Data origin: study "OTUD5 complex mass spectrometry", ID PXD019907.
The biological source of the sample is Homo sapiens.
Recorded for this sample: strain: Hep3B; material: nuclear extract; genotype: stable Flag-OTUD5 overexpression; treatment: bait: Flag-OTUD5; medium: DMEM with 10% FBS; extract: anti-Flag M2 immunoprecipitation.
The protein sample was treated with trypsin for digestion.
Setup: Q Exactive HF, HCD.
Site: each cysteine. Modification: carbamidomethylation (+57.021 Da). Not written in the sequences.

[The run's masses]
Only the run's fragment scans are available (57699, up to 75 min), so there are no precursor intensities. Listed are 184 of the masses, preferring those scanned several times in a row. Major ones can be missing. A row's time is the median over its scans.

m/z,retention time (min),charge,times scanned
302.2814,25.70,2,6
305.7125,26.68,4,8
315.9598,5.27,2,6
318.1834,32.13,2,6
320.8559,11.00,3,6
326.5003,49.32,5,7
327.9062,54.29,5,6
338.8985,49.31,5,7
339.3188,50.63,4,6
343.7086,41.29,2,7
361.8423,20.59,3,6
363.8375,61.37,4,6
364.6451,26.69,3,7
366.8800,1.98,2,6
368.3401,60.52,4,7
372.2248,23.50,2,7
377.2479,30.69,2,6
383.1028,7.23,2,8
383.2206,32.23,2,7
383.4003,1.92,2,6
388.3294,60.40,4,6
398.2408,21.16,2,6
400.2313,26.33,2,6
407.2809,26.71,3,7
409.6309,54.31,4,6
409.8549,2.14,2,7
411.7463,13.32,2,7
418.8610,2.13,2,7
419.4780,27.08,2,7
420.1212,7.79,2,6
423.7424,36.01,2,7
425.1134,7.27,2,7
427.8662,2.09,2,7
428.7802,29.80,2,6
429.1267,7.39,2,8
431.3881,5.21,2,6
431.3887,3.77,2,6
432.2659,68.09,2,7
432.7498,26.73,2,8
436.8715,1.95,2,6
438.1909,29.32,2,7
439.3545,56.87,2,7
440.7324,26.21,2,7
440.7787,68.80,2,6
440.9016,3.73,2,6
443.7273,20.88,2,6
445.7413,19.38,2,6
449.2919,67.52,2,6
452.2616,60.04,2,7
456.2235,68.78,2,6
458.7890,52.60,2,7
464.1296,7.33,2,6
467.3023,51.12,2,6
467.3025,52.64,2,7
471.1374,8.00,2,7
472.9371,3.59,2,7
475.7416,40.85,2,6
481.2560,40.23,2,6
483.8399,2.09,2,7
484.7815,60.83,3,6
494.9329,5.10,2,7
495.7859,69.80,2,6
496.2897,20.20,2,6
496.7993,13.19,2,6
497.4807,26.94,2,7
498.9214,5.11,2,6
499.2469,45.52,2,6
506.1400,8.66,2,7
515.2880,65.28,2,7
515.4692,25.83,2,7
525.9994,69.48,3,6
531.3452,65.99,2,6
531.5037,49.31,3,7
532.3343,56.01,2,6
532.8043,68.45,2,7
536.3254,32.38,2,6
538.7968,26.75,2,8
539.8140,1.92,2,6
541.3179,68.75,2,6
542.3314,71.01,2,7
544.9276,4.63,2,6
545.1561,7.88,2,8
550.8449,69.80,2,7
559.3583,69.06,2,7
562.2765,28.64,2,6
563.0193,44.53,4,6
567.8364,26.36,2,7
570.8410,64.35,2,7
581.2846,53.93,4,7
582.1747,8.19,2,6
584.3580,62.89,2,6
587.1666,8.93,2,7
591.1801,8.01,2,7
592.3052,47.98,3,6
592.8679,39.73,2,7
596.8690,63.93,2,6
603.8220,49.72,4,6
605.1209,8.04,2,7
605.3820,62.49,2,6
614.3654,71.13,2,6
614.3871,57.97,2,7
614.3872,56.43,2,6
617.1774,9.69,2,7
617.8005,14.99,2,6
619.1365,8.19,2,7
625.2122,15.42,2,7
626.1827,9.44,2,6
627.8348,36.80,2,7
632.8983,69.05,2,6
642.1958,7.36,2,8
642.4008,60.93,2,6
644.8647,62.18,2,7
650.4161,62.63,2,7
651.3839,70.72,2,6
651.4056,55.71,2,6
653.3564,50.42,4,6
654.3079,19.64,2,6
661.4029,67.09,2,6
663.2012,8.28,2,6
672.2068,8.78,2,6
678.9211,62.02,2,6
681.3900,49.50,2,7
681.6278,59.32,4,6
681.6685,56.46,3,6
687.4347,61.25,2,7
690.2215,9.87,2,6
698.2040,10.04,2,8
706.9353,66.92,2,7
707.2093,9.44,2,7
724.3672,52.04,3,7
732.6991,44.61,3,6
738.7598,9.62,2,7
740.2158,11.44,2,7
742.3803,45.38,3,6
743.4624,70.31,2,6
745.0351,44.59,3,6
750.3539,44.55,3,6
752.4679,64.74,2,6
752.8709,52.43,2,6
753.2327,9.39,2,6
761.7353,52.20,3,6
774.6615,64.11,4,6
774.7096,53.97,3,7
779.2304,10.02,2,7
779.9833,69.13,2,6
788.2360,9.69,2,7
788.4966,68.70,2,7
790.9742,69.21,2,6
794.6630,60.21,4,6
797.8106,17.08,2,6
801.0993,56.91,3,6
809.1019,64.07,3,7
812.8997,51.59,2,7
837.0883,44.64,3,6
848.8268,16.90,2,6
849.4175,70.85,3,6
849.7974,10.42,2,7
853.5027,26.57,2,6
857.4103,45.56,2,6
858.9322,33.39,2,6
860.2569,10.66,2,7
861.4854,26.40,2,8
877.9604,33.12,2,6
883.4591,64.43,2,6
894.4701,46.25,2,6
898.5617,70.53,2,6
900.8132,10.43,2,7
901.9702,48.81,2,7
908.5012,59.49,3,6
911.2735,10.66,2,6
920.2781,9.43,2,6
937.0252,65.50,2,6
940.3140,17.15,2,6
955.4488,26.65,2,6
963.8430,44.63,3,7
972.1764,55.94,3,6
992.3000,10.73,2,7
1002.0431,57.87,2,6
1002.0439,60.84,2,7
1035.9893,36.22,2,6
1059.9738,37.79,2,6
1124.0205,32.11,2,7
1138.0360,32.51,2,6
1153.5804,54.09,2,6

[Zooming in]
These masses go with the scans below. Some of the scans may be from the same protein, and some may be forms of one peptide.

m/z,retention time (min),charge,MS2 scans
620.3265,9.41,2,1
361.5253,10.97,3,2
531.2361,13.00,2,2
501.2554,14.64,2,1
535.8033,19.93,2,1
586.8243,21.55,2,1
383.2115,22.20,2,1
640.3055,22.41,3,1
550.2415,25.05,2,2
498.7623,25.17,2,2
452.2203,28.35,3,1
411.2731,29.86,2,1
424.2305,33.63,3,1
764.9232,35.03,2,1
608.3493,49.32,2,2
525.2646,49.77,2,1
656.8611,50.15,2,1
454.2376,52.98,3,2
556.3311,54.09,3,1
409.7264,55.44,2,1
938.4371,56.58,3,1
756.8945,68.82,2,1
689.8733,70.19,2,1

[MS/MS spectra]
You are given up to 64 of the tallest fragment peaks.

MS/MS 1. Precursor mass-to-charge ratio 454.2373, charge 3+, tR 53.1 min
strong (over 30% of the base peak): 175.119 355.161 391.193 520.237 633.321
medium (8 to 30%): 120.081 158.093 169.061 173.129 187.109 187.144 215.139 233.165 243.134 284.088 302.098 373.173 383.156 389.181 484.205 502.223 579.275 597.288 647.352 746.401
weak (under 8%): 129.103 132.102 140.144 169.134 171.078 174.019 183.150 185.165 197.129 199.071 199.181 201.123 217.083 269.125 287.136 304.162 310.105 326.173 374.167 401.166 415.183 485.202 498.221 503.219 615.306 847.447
Sequences that fit:
- EGDVLTLLESER [0.99]
From: Small ribosomal subunit protein eS28 (RPS28, P62857)
Assignments:
| m/z | ion |
|---|---|
| 158.093 | y1-NH3 |
| 169.061 | b2-H2O |
| 175.119 | y1 |
| 187.144 | int LT-CO |
| 197.129 | int LT-H2O |
| 199.071 | int ES-H2O |
| 215.139 | int LT |
| 217.083 | int ES |
| 243.134 | int LE |
| 284.088 | b3-H2O |
| 287.136 | y2-NH3 |
| 302.098 | b3 |
| 304.162 | y2 |
| 373.173 | a4 |
| 374.167 | y3-NH3 |
| 383.156 | b4-H2O |
| 391.193 | y3 |
| 401.166 | b4 |
| 502.223 | y4-H2O |
| 520.237 | y4 |
| 597.288 | b6-H2O |
| 633.321 | y5 |
| 746.401 | y6 |
| 847.447 | y7 |

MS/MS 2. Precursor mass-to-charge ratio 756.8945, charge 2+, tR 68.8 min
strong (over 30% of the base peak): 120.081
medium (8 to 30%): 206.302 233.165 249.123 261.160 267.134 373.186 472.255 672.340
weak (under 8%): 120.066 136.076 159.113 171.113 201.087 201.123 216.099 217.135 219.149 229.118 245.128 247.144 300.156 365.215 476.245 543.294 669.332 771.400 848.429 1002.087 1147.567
Sequences that fit:
- FLSQPFQVAEVFT [0.99]
From: ATP synthase F(1) complex subunit beta, mitochondrial (ATP5F1B, P06576)
Assignments:
| m/z | ion |
|---|---|
| 120.066 | y1 |
| 120.081 | imm. F |
| 171.113 | int VA |
| 201.087 | int AE |
| 201.123 | int LS |
| 216.099 | int SQ |
| 217.135 | int PF-CO |
| 219.149 | int VF-CO |
| 229.118 | int EV |
| 233.165 | a2 |
| 245.128 | int PF |
| 247.144 | int VF |
| 249.123 | y2-H2O |
| 261.160 | b2 |
| 267.134 | y2 |
| 300.156 | int VAE |
| 373.186 | int QPF |
| 472.255 | int PFQV |
| 476.245 | b4 |
| 543.294 | int PFQVA |
| 672.340 | int PFQVAE |
| 848.429 | b7 |
| 1147.567 | b10 |

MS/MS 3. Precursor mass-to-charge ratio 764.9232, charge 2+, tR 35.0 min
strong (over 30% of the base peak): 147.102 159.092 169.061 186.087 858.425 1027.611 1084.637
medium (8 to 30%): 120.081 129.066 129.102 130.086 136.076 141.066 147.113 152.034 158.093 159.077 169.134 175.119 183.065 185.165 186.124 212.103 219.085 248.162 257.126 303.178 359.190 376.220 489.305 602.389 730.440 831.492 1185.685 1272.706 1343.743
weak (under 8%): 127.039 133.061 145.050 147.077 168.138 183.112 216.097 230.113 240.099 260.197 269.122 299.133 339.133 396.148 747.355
Sequences that fit:
- GQASTGPVTQIIQTK [0.99]
From: Host cell factor 1 (HCFC1, P51610)
Assignments:
| m/z | ion |
|---|---|
| 129.102 | y1-H2O |
| 130.086 | y1-NH3 |
| 141.066 | int AS-H2O |
| 147.113 | y1 |
| 158.093 | a2 |
| 159.077 | int AS |
| 169.061 | b2-NH3 |
| 186.087 | b2 |
| 212.103 | int TQ-H2O |
| 230.113 | int TQ |
| 240.099 | b3-NH3 |
| 248.162 | y2 |
| 257.126 | b3 |
| 359.190 | y3-NH3 |
| 376.220 | y3 |
| 489.305 | y4 |
| 602.389 | y5 |
| 730.440 | y6 |
| 831.492 | y7 |
| 1027.611 | y9 |
| 1084.637 | y10 |
| 1185.685 | y11 |
| 1272.706 | y12 |
| 1343.743 | y13 |

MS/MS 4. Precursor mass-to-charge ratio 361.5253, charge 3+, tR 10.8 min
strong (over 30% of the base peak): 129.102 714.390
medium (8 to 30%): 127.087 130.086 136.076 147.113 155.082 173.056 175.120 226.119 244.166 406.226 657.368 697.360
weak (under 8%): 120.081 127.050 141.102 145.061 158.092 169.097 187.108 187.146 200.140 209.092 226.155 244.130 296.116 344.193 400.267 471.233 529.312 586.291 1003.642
Sequences that fit:
- DGVPGQERPK [0.99]
From: Isoform 4 of Microtubule-associated protein 4 (MAP4, P27816-4)
Assignments:
| m/z | ion |
|---|---|
| 127.087 | int PG-CO |
| 129.102 | y1-H2O |
| 130.086 | y1-NH3 |
| 145.061 | a2 |
| 147.113 | y1 |
| 155.082 | int PG |
| 173.056 | b2 |
| 226.155 | y2-H2O |
| 244.130 | a3 |
| 244.166 | y2 |
| 400.267 | y3 |
| 406.226 | y7²⁺ |
| 471.233 | int GQER |
| 529.312 | y4 |
| 657.368 | y5 |
| 697.360 | y6-NH3 |
| 714.390 | y6 |

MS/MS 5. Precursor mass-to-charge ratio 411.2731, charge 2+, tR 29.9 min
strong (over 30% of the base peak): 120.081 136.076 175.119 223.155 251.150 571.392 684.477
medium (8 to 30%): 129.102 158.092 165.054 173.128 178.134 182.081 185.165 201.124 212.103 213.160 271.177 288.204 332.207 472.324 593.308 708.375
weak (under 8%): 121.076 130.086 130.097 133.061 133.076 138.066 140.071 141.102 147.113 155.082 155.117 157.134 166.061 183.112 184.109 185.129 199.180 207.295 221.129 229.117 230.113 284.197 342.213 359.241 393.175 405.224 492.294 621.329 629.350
Sequences that fit:
- HLVLALR [0.99]
From: Ubiquitin-like protein NEDD8 (NEDD8, Q15843)
Assignments:
| m/z | ion |
|---|---|
| 157.134 | int LA-CO |
| 158.092 | y1-NH3 |
| 175.119 | y1 |
| 185.129 | int LA |
| 185.165 | int LV-CO |
| 213.160 | int LV |
| 223.155 | a2 |
| 251.150 | b2 |
| 271.177 | y2-NH3 |
| 284.197 | int VLA |
| 288.204 | y2 |
| 332.207 | b3-H2O |
| 342.213 | y3-NH3 |
| 359.241 | y3 |
| 472.324 | y4 |
| 571.392 | y5 |
| 684.477 | y6 |

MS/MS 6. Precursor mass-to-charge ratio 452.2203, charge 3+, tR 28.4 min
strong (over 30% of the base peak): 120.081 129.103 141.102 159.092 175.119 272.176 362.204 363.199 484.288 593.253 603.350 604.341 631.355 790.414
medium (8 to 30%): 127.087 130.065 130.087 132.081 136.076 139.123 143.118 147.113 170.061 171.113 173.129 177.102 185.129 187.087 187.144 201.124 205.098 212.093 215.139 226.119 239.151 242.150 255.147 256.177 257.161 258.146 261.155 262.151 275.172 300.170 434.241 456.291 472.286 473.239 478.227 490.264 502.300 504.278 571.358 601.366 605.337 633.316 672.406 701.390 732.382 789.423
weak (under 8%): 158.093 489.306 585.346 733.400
Sequences that fit:
- VRVEFMDDTSR [0.99]
From: Small ribosomal subunit protein eS28 (RPS28, P62857)
Assignments:
| m/z | ion |
|---|---|
| 120.081 | b2-NH3²⁺ |
| 158.093 | y1-NH3 |
| 175.119 | y1 |
| 239.151 | b2-NH3 |
| 256.177 | b2 |
| 262.151 | y2 |
| 363.199 | y3 |
| 456.291 | a4 |
| 478.227 | y4 |
| 484.288 | b4 |
| 593.253 | y5 |
| 631.355 | b5 |

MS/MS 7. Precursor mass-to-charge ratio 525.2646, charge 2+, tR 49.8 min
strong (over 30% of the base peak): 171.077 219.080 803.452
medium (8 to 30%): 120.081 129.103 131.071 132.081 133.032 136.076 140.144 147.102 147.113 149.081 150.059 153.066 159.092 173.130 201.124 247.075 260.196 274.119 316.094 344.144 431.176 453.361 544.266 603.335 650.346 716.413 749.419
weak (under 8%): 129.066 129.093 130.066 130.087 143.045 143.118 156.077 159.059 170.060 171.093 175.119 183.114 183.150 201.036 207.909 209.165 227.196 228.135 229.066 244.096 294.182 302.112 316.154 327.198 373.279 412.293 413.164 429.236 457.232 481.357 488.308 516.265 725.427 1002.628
Sequences that fit:
- DMSLDDIIK [0.99]
From: THO complex subunit 4 (ALYREF, Q86V81) (or a close relative)
Assignments:
| m/z | ion |
|---|---|
| 129.103 | y1-H2O |
| 130.087 | y1-NH3 |
| 147.113 | y1 |
| 219.080 | a2 |
| 229.066 | b2-H2O |
| 247.075 | b2 |
| 260.196 | y2 |
| 316.094 | b3-H2O |
| 344.144 | int LDD |
| 373.279 | y3 |
| 431.176 | int SLDD |
| 457.232 | int LDDI |
| 488.308 | y4 |
| 516.265 | parent-H2O²⁺ |
| 603.335 | y5 |
| 716.413 | y6 |
| 803.452 | y7 |

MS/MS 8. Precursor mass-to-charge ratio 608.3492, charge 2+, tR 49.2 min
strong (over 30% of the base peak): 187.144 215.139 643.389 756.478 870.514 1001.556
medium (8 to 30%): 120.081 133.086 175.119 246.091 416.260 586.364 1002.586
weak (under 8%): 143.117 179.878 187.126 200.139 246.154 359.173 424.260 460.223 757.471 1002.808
Sequences that fit:
- TLMNLGGLAVAR [0.99]
From: Transgelin-2 (TAGLN2, P37802)
Assignments:
| m/z | ion |
|---|---|
| 175.119 | y1 |
| 187.144 | a2 |
| 215.139 | b2 |
| 246.091 | int MN |
| 246.154 | y2 |
| 359.173 | int LMN |
| 416.260 | y4 |
| 460.223 | b4 |
| 586.364 | y6 |
| 643.389 | y7 |
| 756.478 | y8 |
| 870.514 | y9 |
| 1001.556 | y10 |

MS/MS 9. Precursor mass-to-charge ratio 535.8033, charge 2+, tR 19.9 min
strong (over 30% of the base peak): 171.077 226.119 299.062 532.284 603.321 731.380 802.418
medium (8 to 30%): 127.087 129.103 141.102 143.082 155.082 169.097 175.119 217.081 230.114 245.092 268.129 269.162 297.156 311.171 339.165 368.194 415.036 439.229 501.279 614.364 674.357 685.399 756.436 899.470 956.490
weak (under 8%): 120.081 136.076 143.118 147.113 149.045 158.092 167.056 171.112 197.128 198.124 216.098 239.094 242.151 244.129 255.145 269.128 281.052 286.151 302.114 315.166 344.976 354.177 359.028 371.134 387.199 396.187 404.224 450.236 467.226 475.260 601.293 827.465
Sequences that fit:
- AATAAAIGATPR [0.99]
From: Nuclear mitotic apparatus protein 1 (NUMA1, Q14980)
Assignments:
| m/z | ion |
|---|---|
| 143.082 | b2 |
| 158.092 | y1-NH3 |
| 175.119 | y1 |
| 226.119 | b3-H2O |
| 230.114 | int GAT |
| 242.151 | int AIG |
| 244.129 | b3 |
| 255.145 | y2-NH3 |
| 297.156 | b4-H2O |
| 315.166 | b4 |
| 368.194 | b5-H2O |
| 439.229 | b6-H2O |
| 501.279 | y5 |
| 614.364 | y6 |
| 685.399 | y7 |
| 756.436 | y8 |

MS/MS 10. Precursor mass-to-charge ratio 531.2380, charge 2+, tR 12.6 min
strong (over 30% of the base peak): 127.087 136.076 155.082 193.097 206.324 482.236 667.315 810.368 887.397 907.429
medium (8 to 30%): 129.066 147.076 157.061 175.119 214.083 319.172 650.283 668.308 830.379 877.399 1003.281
Sequences that fit:
- SSGYGQYGSR [0.99]
From: Filaggrin-2 (FLG2, Q5D862), a common contaminant
Assignments:
| m/z | ion |
|---|---|
| 136.076 | imm. Y |
| 147.076 | a2 |
| 157.061 | b2-H2O |
| 175.119 | y1 |
| 214.083 | b3-H2O |
| 319.172 | y3 |
| 482.236 | y4 |
| 650.283 | y6-NH3 |
| 667.315 | y6 |
| 830.379 | y7 |
| 887.397 | y8 |

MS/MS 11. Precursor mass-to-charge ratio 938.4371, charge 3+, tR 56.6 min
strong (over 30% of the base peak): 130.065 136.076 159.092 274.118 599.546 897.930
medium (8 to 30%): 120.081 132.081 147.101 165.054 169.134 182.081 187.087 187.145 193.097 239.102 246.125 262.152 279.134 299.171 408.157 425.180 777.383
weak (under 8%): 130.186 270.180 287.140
Sequences that fit: none found

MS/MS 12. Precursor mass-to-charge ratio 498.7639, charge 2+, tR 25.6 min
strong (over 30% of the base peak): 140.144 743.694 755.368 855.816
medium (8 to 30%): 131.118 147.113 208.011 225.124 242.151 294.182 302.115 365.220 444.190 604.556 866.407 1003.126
Sequences that fit:
- IQASTMAFK [0.90]
From: Transgelin-2 (TAGLN2, P37802)
Assignments:
| m/z | ion |
|---|---|
| 147.113 | y1 |
| 225.124 | b2-NH3 |
| 242.151 | b2 |
| 294.182 | y2 |
| 365.220 | y3 |
| 866.407 | y8-NH3 |

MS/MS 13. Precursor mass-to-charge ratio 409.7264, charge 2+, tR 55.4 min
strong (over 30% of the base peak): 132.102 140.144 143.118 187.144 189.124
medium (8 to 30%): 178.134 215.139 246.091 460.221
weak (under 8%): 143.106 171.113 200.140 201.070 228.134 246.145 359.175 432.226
Relative to scan 8, this peptide measures about 397.25 Da lighter. Shared peaks include scan 8's b2 and b4. Shifted by that mass: that scan's y6 to 189.124 (y2 here), y7 to 246.145 (y3 here).
Sequences that fit:
- TLMNLGGL [0.99]
From: Transgelin-2 (TAGLN2, P37802)
Assignments:
| m/z | ion |
|---|---|
| 132.102 | y1 |
| 171.113 | y2-H2O |
| 187.144 | a2 |
| 189.124 | y2 |
| 215.139 | b2 |
| 228.134 | y3-H2O |
| 246.091 | int MN |
| 246.145 | y3 |
| 359.175 | int LMN |
| 432.226 | a4 |
| 460.221 | b4 |

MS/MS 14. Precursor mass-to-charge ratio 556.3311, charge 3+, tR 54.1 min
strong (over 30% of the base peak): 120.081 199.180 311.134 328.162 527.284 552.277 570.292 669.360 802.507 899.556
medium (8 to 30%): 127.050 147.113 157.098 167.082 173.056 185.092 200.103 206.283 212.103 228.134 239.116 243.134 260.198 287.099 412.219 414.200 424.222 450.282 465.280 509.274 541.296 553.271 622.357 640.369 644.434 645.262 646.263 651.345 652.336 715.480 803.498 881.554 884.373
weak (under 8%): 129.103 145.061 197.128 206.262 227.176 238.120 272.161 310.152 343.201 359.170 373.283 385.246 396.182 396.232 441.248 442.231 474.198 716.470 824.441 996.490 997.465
Sequences that fit:
- QAQIEVVPSASALIIK [0.99]
From: Large ribosomal subunit protein uL11 (RPL12, P30050)
Assignments:
| m/z | ion |
|---|---|
| 129.103 | y1-H2O |
| 147.113 | y1 |
| 157.098 | int PS-CO |
| 167.082 | int PS-H2O |
| 185.092 | int PS |
| 197.128 | int VP |
| 199.180 | int LI-CO |
| 200.103 | b2 |
| 227.176 | int LI |
| 243.134 | int IE |
| 260.198 | y2 |
| 272.161 | int SAL |
| 310.152 | b3-H2O |
| 311.134 | b3-NH3 |
| 328.162 | b3 |
| 343.201 | int ASAL |
| 373.283 | y3 |
| 385.246 | int SALI |
| 414.200 | int PSASA |
| 424.222 | b4-NH3 |
| 441.248 | b4 |
| 442.231 | int AQIE |
| 450.282 | y9²⁺ |
| 527.284 | int PSASAL |
| 552.277 | b5-H2O |
| 553.271 | b5-NH3 |
| 570.292 | b5 |
| 644.434 | y6 |
| 651.345 | b6-H2O |
| 652.336 | b6-NH3 |
| 669.360 | b6 |
| 715.480 | y7 |
| 802.507 | y8 |
| 881.554 | y9-H2O |
| 899.556 | y9 |

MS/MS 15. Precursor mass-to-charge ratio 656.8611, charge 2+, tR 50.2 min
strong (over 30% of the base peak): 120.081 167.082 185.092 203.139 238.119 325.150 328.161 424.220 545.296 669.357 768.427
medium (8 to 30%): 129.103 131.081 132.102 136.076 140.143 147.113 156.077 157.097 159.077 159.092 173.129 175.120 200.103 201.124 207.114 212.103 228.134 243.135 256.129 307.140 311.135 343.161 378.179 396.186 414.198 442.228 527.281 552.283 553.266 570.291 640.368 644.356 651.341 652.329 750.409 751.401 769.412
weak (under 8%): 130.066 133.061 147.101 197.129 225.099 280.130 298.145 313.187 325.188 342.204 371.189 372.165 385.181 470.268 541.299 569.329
Compared with scan 14, the neutral mass is about 354.26 Da lighter. Recurring here: that scan's b2, b3, b5 and b6. Moved by the same mass: scan 14's y9 to 545.296 (y6 here).
Sequences that fit:
- QAQIEVVPSASAL [0.99]
From: Large ribosomal subunit protein uL11 (RPL12, P30050)
Assignments:
| m/z | ion |
|---|---|
| 132.102 | y1 |
| 200.103 | b2 |
| 203.139 | y2 |
| 238.119 | int PSA-H2O |
| 256.129 | int PSA |
| 311.135 | b3-NH3 |
| 313.187 | int AQI |
| 328.161 | b3 |
| 342.204 | int IEV |
| 343.161 | int PSAS |
| 414.198 | int PSASA |
| 424.220 | b4-NH3 |
| 442.228 | int AQIE |
| 527.281 | y6-H2O |
| 545.296 | y6 |
| 552.283 | b5-H2O |
| 553.266 | b5-NH3 |
| 570.291 | b5 |
| 644.356 | y7 |
| 651.341 | b6-H2O |
| 652.329 | b6-NH3 |
| 669.357 | b6 |
| 750.409 | b7-H2O |
| 751.401 | b7-NH3 |
| 768.427 | b7 |

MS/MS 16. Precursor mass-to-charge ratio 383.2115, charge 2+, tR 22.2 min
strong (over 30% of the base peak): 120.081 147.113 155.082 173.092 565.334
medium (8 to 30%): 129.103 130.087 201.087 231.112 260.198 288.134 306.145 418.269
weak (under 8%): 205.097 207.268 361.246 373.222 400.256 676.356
Sequences that fit:
- AEFGTLK [0.99]
From: THO complex subunit 4 (ALYREF, Q86V81)
Assignments:
| m/z | ion |
|---|---|
| 120.081 | imm. F |
| 129.103 | y1-H2O |
| 130.087 | y1-NH3 |
| 147.113 | y1 |
| 173.092 | a2 |
| 201.087 | b2 |
| 205.097 | int FG |
| 260.198 | y2 |
| 288.134 | int FGT-H2O |
| 306.145 | int FGT |
| 361.246 | y3 |
| 400.256 | y4-H2O |
| 418.269 | y4 |
| 565.334 | y5 |

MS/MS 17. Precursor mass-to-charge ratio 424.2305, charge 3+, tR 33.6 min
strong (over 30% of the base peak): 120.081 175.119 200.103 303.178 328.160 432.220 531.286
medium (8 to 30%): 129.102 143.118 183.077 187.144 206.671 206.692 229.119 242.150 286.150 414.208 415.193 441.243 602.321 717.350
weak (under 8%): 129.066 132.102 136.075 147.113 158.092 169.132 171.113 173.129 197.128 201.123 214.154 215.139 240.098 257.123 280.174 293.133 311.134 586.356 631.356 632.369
Sequences that fit:
- AQQLLDAVEQR [0.99]
From: Uncharacterized protein C1orf122 (C1orf122, Q6ZSJ8)
Assignments:
| m/z | ion |
|---|---|
| 143.118 | int AV-CO |
| 158.092 | y1-NH3 |
| 171.113 | int AV |
| 175.119 | y1 |
| 183.077 | b2-NH3 |
| 200.103 | b2 |
| 201.123 | int LD-CO |
| 214.154 | int QL-CO |
| 229.119 | int LD |
| 242.150 | int QL |
| 257.123 | int QQ |
| 286.150 | y2-NH3 |
| 303.178 | y2 |
| 311.134 | b3-NH3 |
| 328.160 | b3 |
| 414.208 | y3-H2O |
| 415.193 | y3-NH3 |
| 432.220 | y3 |
| 441.243 | b4 |
| 531.286 | y4 |
| 602.321 | y5 |
| 717.350 | y6 |

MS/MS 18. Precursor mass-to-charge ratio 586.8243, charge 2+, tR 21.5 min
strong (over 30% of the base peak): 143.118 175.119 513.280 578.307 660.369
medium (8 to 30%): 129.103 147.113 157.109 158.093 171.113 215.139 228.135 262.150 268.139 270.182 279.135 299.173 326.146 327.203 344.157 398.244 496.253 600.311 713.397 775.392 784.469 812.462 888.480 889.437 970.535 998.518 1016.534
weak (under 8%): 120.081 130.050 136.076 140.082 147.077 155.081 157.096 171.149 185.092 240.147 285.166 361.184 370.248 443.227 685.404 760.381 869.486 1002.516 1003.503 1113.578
Sequences that fit:
- RQLDSIVGER [0.99]
From: Keratin, type II cytoskeletal 5 (KRT5, P13647) (or a close relative), a common contaminant
Assignments:
| m/z | ion |
|---|---|
| 129.103 | int VG-CO |
| 157.096 | int VG |
| 157.109 | y1-H2O |
| 158.093 | y1-NH3 |
| 175.119 | y1 |
| 268.139 | b2-NH3 |
| 270.182 | int IVG |
| 285.166 | b2 |
| 344.157 | y3-NH3 |
| 361.184 | y3 |
| 443.227 | y4-NH3 |
| 496.253 | b4-NH3 |
| 513.280 | b4 |
| 578.307 | parent-NH3²⁺ |
| 600.311 | b5 |
| 660.369 | y6 |
| 685.404 | a6 |
| 713.397 | b6 |
| 775.392 | y7 |
| 784.469 | a7 |
| 812.462 | b7 |
| 869.486 | b8 |
| 888.480 | y8 |
| 970.535 | a9 |
| 998.518 | b9 |
| 1016.534 | y9 |

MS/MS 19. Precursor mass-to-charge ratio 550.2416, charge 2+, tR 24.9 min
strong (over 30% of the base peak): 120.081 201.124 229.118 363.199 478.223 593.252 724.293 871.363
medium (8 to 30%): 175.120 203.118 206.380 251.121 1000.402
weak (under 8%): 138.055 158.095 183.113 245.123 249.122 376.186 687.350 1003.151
Against scan 6, this peptide measures about 255.17 Da lighter. Recurring here: scan 6's y1, y3, y4 and y5. Moved by the same mass: that scan's b4 to 229.118 (b2 here), b5 to 376.186 (b3 here).
Sequences that fit:
- VEFMDDTSR [0.99]
From: Small ribosomal subunit protein eS28 (RPS28, P62857)
Assignments:
| m/z | ion |
|---|---|
| 120.081 | imm. F |
| 158.095 | y1-NH3 |
| 175.120 | y1 |
| 201.124 | a2 |
| 229.118 | b2 |
| 245.123 | y2-NH3 |
| 363.199 | y3 |
| 376.186 | b3 |
| 478.223 | y4 |
| 593.252 | y5 |
| 724.293 | y6 |
| 871.363 | y7 |
| 1000.402 | y8 |

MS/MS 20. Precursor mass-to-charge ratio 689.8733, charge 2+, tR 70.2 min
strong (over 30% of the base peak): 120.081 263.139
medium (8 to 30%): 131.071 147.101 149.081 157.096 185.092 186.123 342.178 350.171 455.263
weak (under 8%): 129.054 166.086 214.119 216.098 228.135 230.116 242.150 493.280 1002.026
Sequences that fit:
- NVQLLSQFVSPF [0.99]
From: Small ribosomal subunit protein bS18m (MRPS18C, Q9Y3D5)
Assignments:
| m/z | ion |
|---|---|
| 120.081 | imm. F |
| 157.096 | int SP-CO |
| 166.086 | y1 |
| 185.092 | int SP |
| 186.123 | a2 |
| 214.119 | b2 |
| 216.098 | int SQ |
| 228.135 | int VQ |
| 242.150 | int QL |
| 263.139 | y2 |
| 342.178 | b3 |
| 350.171 | y3 |
| 455.263 | b4 |

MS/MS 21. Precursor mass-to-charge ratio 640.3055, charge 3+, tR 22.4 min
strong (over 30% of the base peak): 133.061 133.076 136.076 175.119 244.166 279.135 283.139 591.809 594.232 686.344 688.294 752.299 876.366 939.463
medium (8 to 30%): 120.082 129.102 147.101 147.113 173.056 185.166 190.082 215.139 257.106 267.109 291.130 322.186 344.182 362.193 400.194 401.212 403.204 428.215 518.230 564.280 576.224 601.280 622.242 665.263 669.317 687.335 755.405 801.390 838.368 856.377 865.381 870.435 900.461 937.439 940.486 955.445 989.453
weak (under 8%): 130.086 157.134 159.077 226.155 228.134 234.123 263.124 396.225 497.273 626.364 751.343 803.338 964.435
Sequences that fit:
- QTHVSDTSVVLSM(+15.99)DNNR [0.99]
From: Keratin, type II cytoskeletal 5 (KRT5, P13647) (or a close relative), a common contaminant
Assignments:
| m/z | ion |
|---|---|
| 175.119 | y1 |
| 403.204 | y3 |
| 518.230 | y4 |
| 665.263 | y5 |
| 688.294 | y6-CH4SO |
| 752.299 | y6 |
| 838.368 | b8-H2O |
| 856.377 | b8 |
| 865.381 | y7 |
| 937.439 | b9-H2O |
| 955.445 | b9 |

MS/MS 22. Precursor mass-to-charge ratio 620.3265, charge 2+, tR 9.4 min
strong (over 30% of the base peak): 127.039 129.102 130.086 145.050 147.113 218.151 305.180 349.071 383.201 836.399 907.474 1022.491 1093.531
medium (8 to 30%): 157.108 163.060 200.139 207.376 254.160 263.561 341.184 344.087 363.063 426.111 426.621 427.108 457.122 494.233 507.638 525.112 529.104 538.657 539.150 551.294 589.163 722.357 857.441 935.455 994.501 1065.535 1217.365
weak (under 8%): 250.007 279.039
Sequences that fit:
- RPEPAGGGNVSAK [0.99]
From: Uncharacterized protein C1orf122 (C1orf122, Q6ZSJ8)
Assignments:
| m/z | ion |
|---|---|
| 129.102 | y1-H2O |
| 130.086 | y1-NH3 |
| 147.113 | y1 |
| 200.139 | y2-H2O |
| 218.151 | y2 |
| 254.160 | b2 |
| 305.180 | y3 |
| 383.201 | b3 |
| 551.294 | b5 |
| 722.357 | b8 |
| 836.399 | b9 |
| 857.441 | y10 |
| 907.474 | a10 |
| 935.455 | b10 |
| 994.501 | a11 |
| 1022.491 | b11 |
| 1065.535 | y12-H2O |
| 1093.531 | b12 |

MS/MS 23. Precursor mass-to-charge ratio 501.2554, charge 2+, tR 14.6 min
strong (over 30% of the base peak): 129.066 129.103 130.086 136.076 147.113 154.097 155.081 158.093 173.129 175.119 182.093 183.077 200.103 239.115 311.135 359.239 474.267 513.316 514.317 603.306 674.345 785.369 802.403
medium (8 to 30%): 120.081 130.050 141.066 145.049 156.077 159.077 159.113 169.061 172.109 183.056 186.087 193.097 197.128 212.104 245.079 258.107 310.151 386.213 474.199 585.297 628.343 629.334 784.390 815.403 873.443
Sequences that fit:
- QAQAEDALR [0.99]
From: Centromere protein X (CENPX, A8MT69)
Assignments:
| m/z | ion |
|---|---|
| 158.093 | y1-NH3 |
| 172.109 | a2 |
| 175.119 | y1 |
| 182.093 | b2-H2O |
| 183.077 | b2-NH3 |
| 200.103 | b2 |
| 245.079 | int ED |
| 310.151 | b3-H2O |
| 311.135 | b3-NH3 |
| 359.239 | y3 |
| 474.267 | y4 |
| 585.297 | y5-H2O |
| 603.306 | y5 |
| 674.345 | y6 |
| 784.390 | y7-H2O |
| 802.403 | y7 |
| 873.443 | y8 |

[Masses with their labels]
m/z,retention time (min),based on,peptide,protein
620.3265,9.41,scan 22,RPEPAGGGNVSAK,C1orf122
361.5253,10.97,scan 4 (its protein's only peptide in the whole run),DGVPGQERPK,MAP4 (rests on one peptide)
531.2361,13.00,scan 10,SSGYGQYGSR,"FLG2, a contaminant"
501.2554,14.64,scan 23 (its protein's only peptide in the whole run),QAQAEDALR,CENPX (rests on one peptide)
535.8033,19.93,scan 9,AATAAAIGATPR,NUMA1
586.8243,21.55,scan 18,RQLDSIVGER,"KRT5 (or a close relative), a contaminant"
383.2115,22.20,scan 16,AEFGTLK,ALYREF
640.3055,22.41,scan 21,QTHVSDTSVVLSM(+15.99)DNNR,"KRT5 (or a close relative), a contaminant"
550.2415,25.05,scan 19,VEFMDDTSR,RPS28
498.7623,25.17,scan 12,IQASTMAFK,TAGLN2
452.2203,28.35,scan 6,VRVEFMDDTSR,RPS28
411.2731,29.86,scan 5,HLVLALR,NEDD8
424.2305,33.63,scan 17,AQQLLDAVEQR,C1orf122
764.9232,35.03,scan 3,GQASTGPVTQIIQTK,HCFC1
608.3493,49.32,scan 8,TLMNLGGLAVAR,TAGLN2
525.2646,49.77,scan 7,DMSLDDIIK,ALYREF (or a close relative)
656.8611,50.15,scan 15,QAQIEVVPSASAL,RPL12
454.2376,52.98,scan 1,EGDVLTLLESER,RPS28
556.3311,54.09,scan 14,QAQIEVVPSASALIIK,RPL12
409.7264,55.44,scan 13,TLMNLGGL,TAGLN2
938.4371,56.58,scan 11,unassigned,-
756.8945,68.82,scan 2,FLSQPFQVAEVFT,ATP5F1B
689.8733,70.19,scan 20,NVQLLSQFVSPF,MRPS18C

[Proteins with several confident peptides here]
- Scans 1, 6 and 19: 3 peptides of Small ribosomal subunit protein eS28 (RPS28, P62857). These scans cover residues 30-40 and 52-63 of its 69 residues.
- Scans 7 and 16: 2 peptides of THO complex subunit 4 (ALYREF, Q86V81). These scans cover residues 6-14 and 127-133 of its 257 residues. 1 of the peptides could also come from a close relative.
- Scans 8, 12 and 13: 3 peptides of Transgelin-2 (TAGLN2, P37802). These scans cover residues 80-88 and 128-139 of its 199 residues.
- Scans 14 and 15: 2 peptides of Large ribosomal subunit protein uL11 (RPL12, P30050). These scans cover residues 68-83 of its 165 residues.
- Scans 17 and 22: 2 peptides of Uncharacterized protein C1orf122 (C1orf122, Q6ZSJ8). These scans cover residues 40-50 and 72-84 of its 110 residues.
- Scans 18 and 21: 2 peptides of Keratin, type II cytoskeletal 5 (KRT5, P13647), a common contaminant. These scans cover residues 228-237 and 315-331 of its 590 residues. Each could also come from a close relative.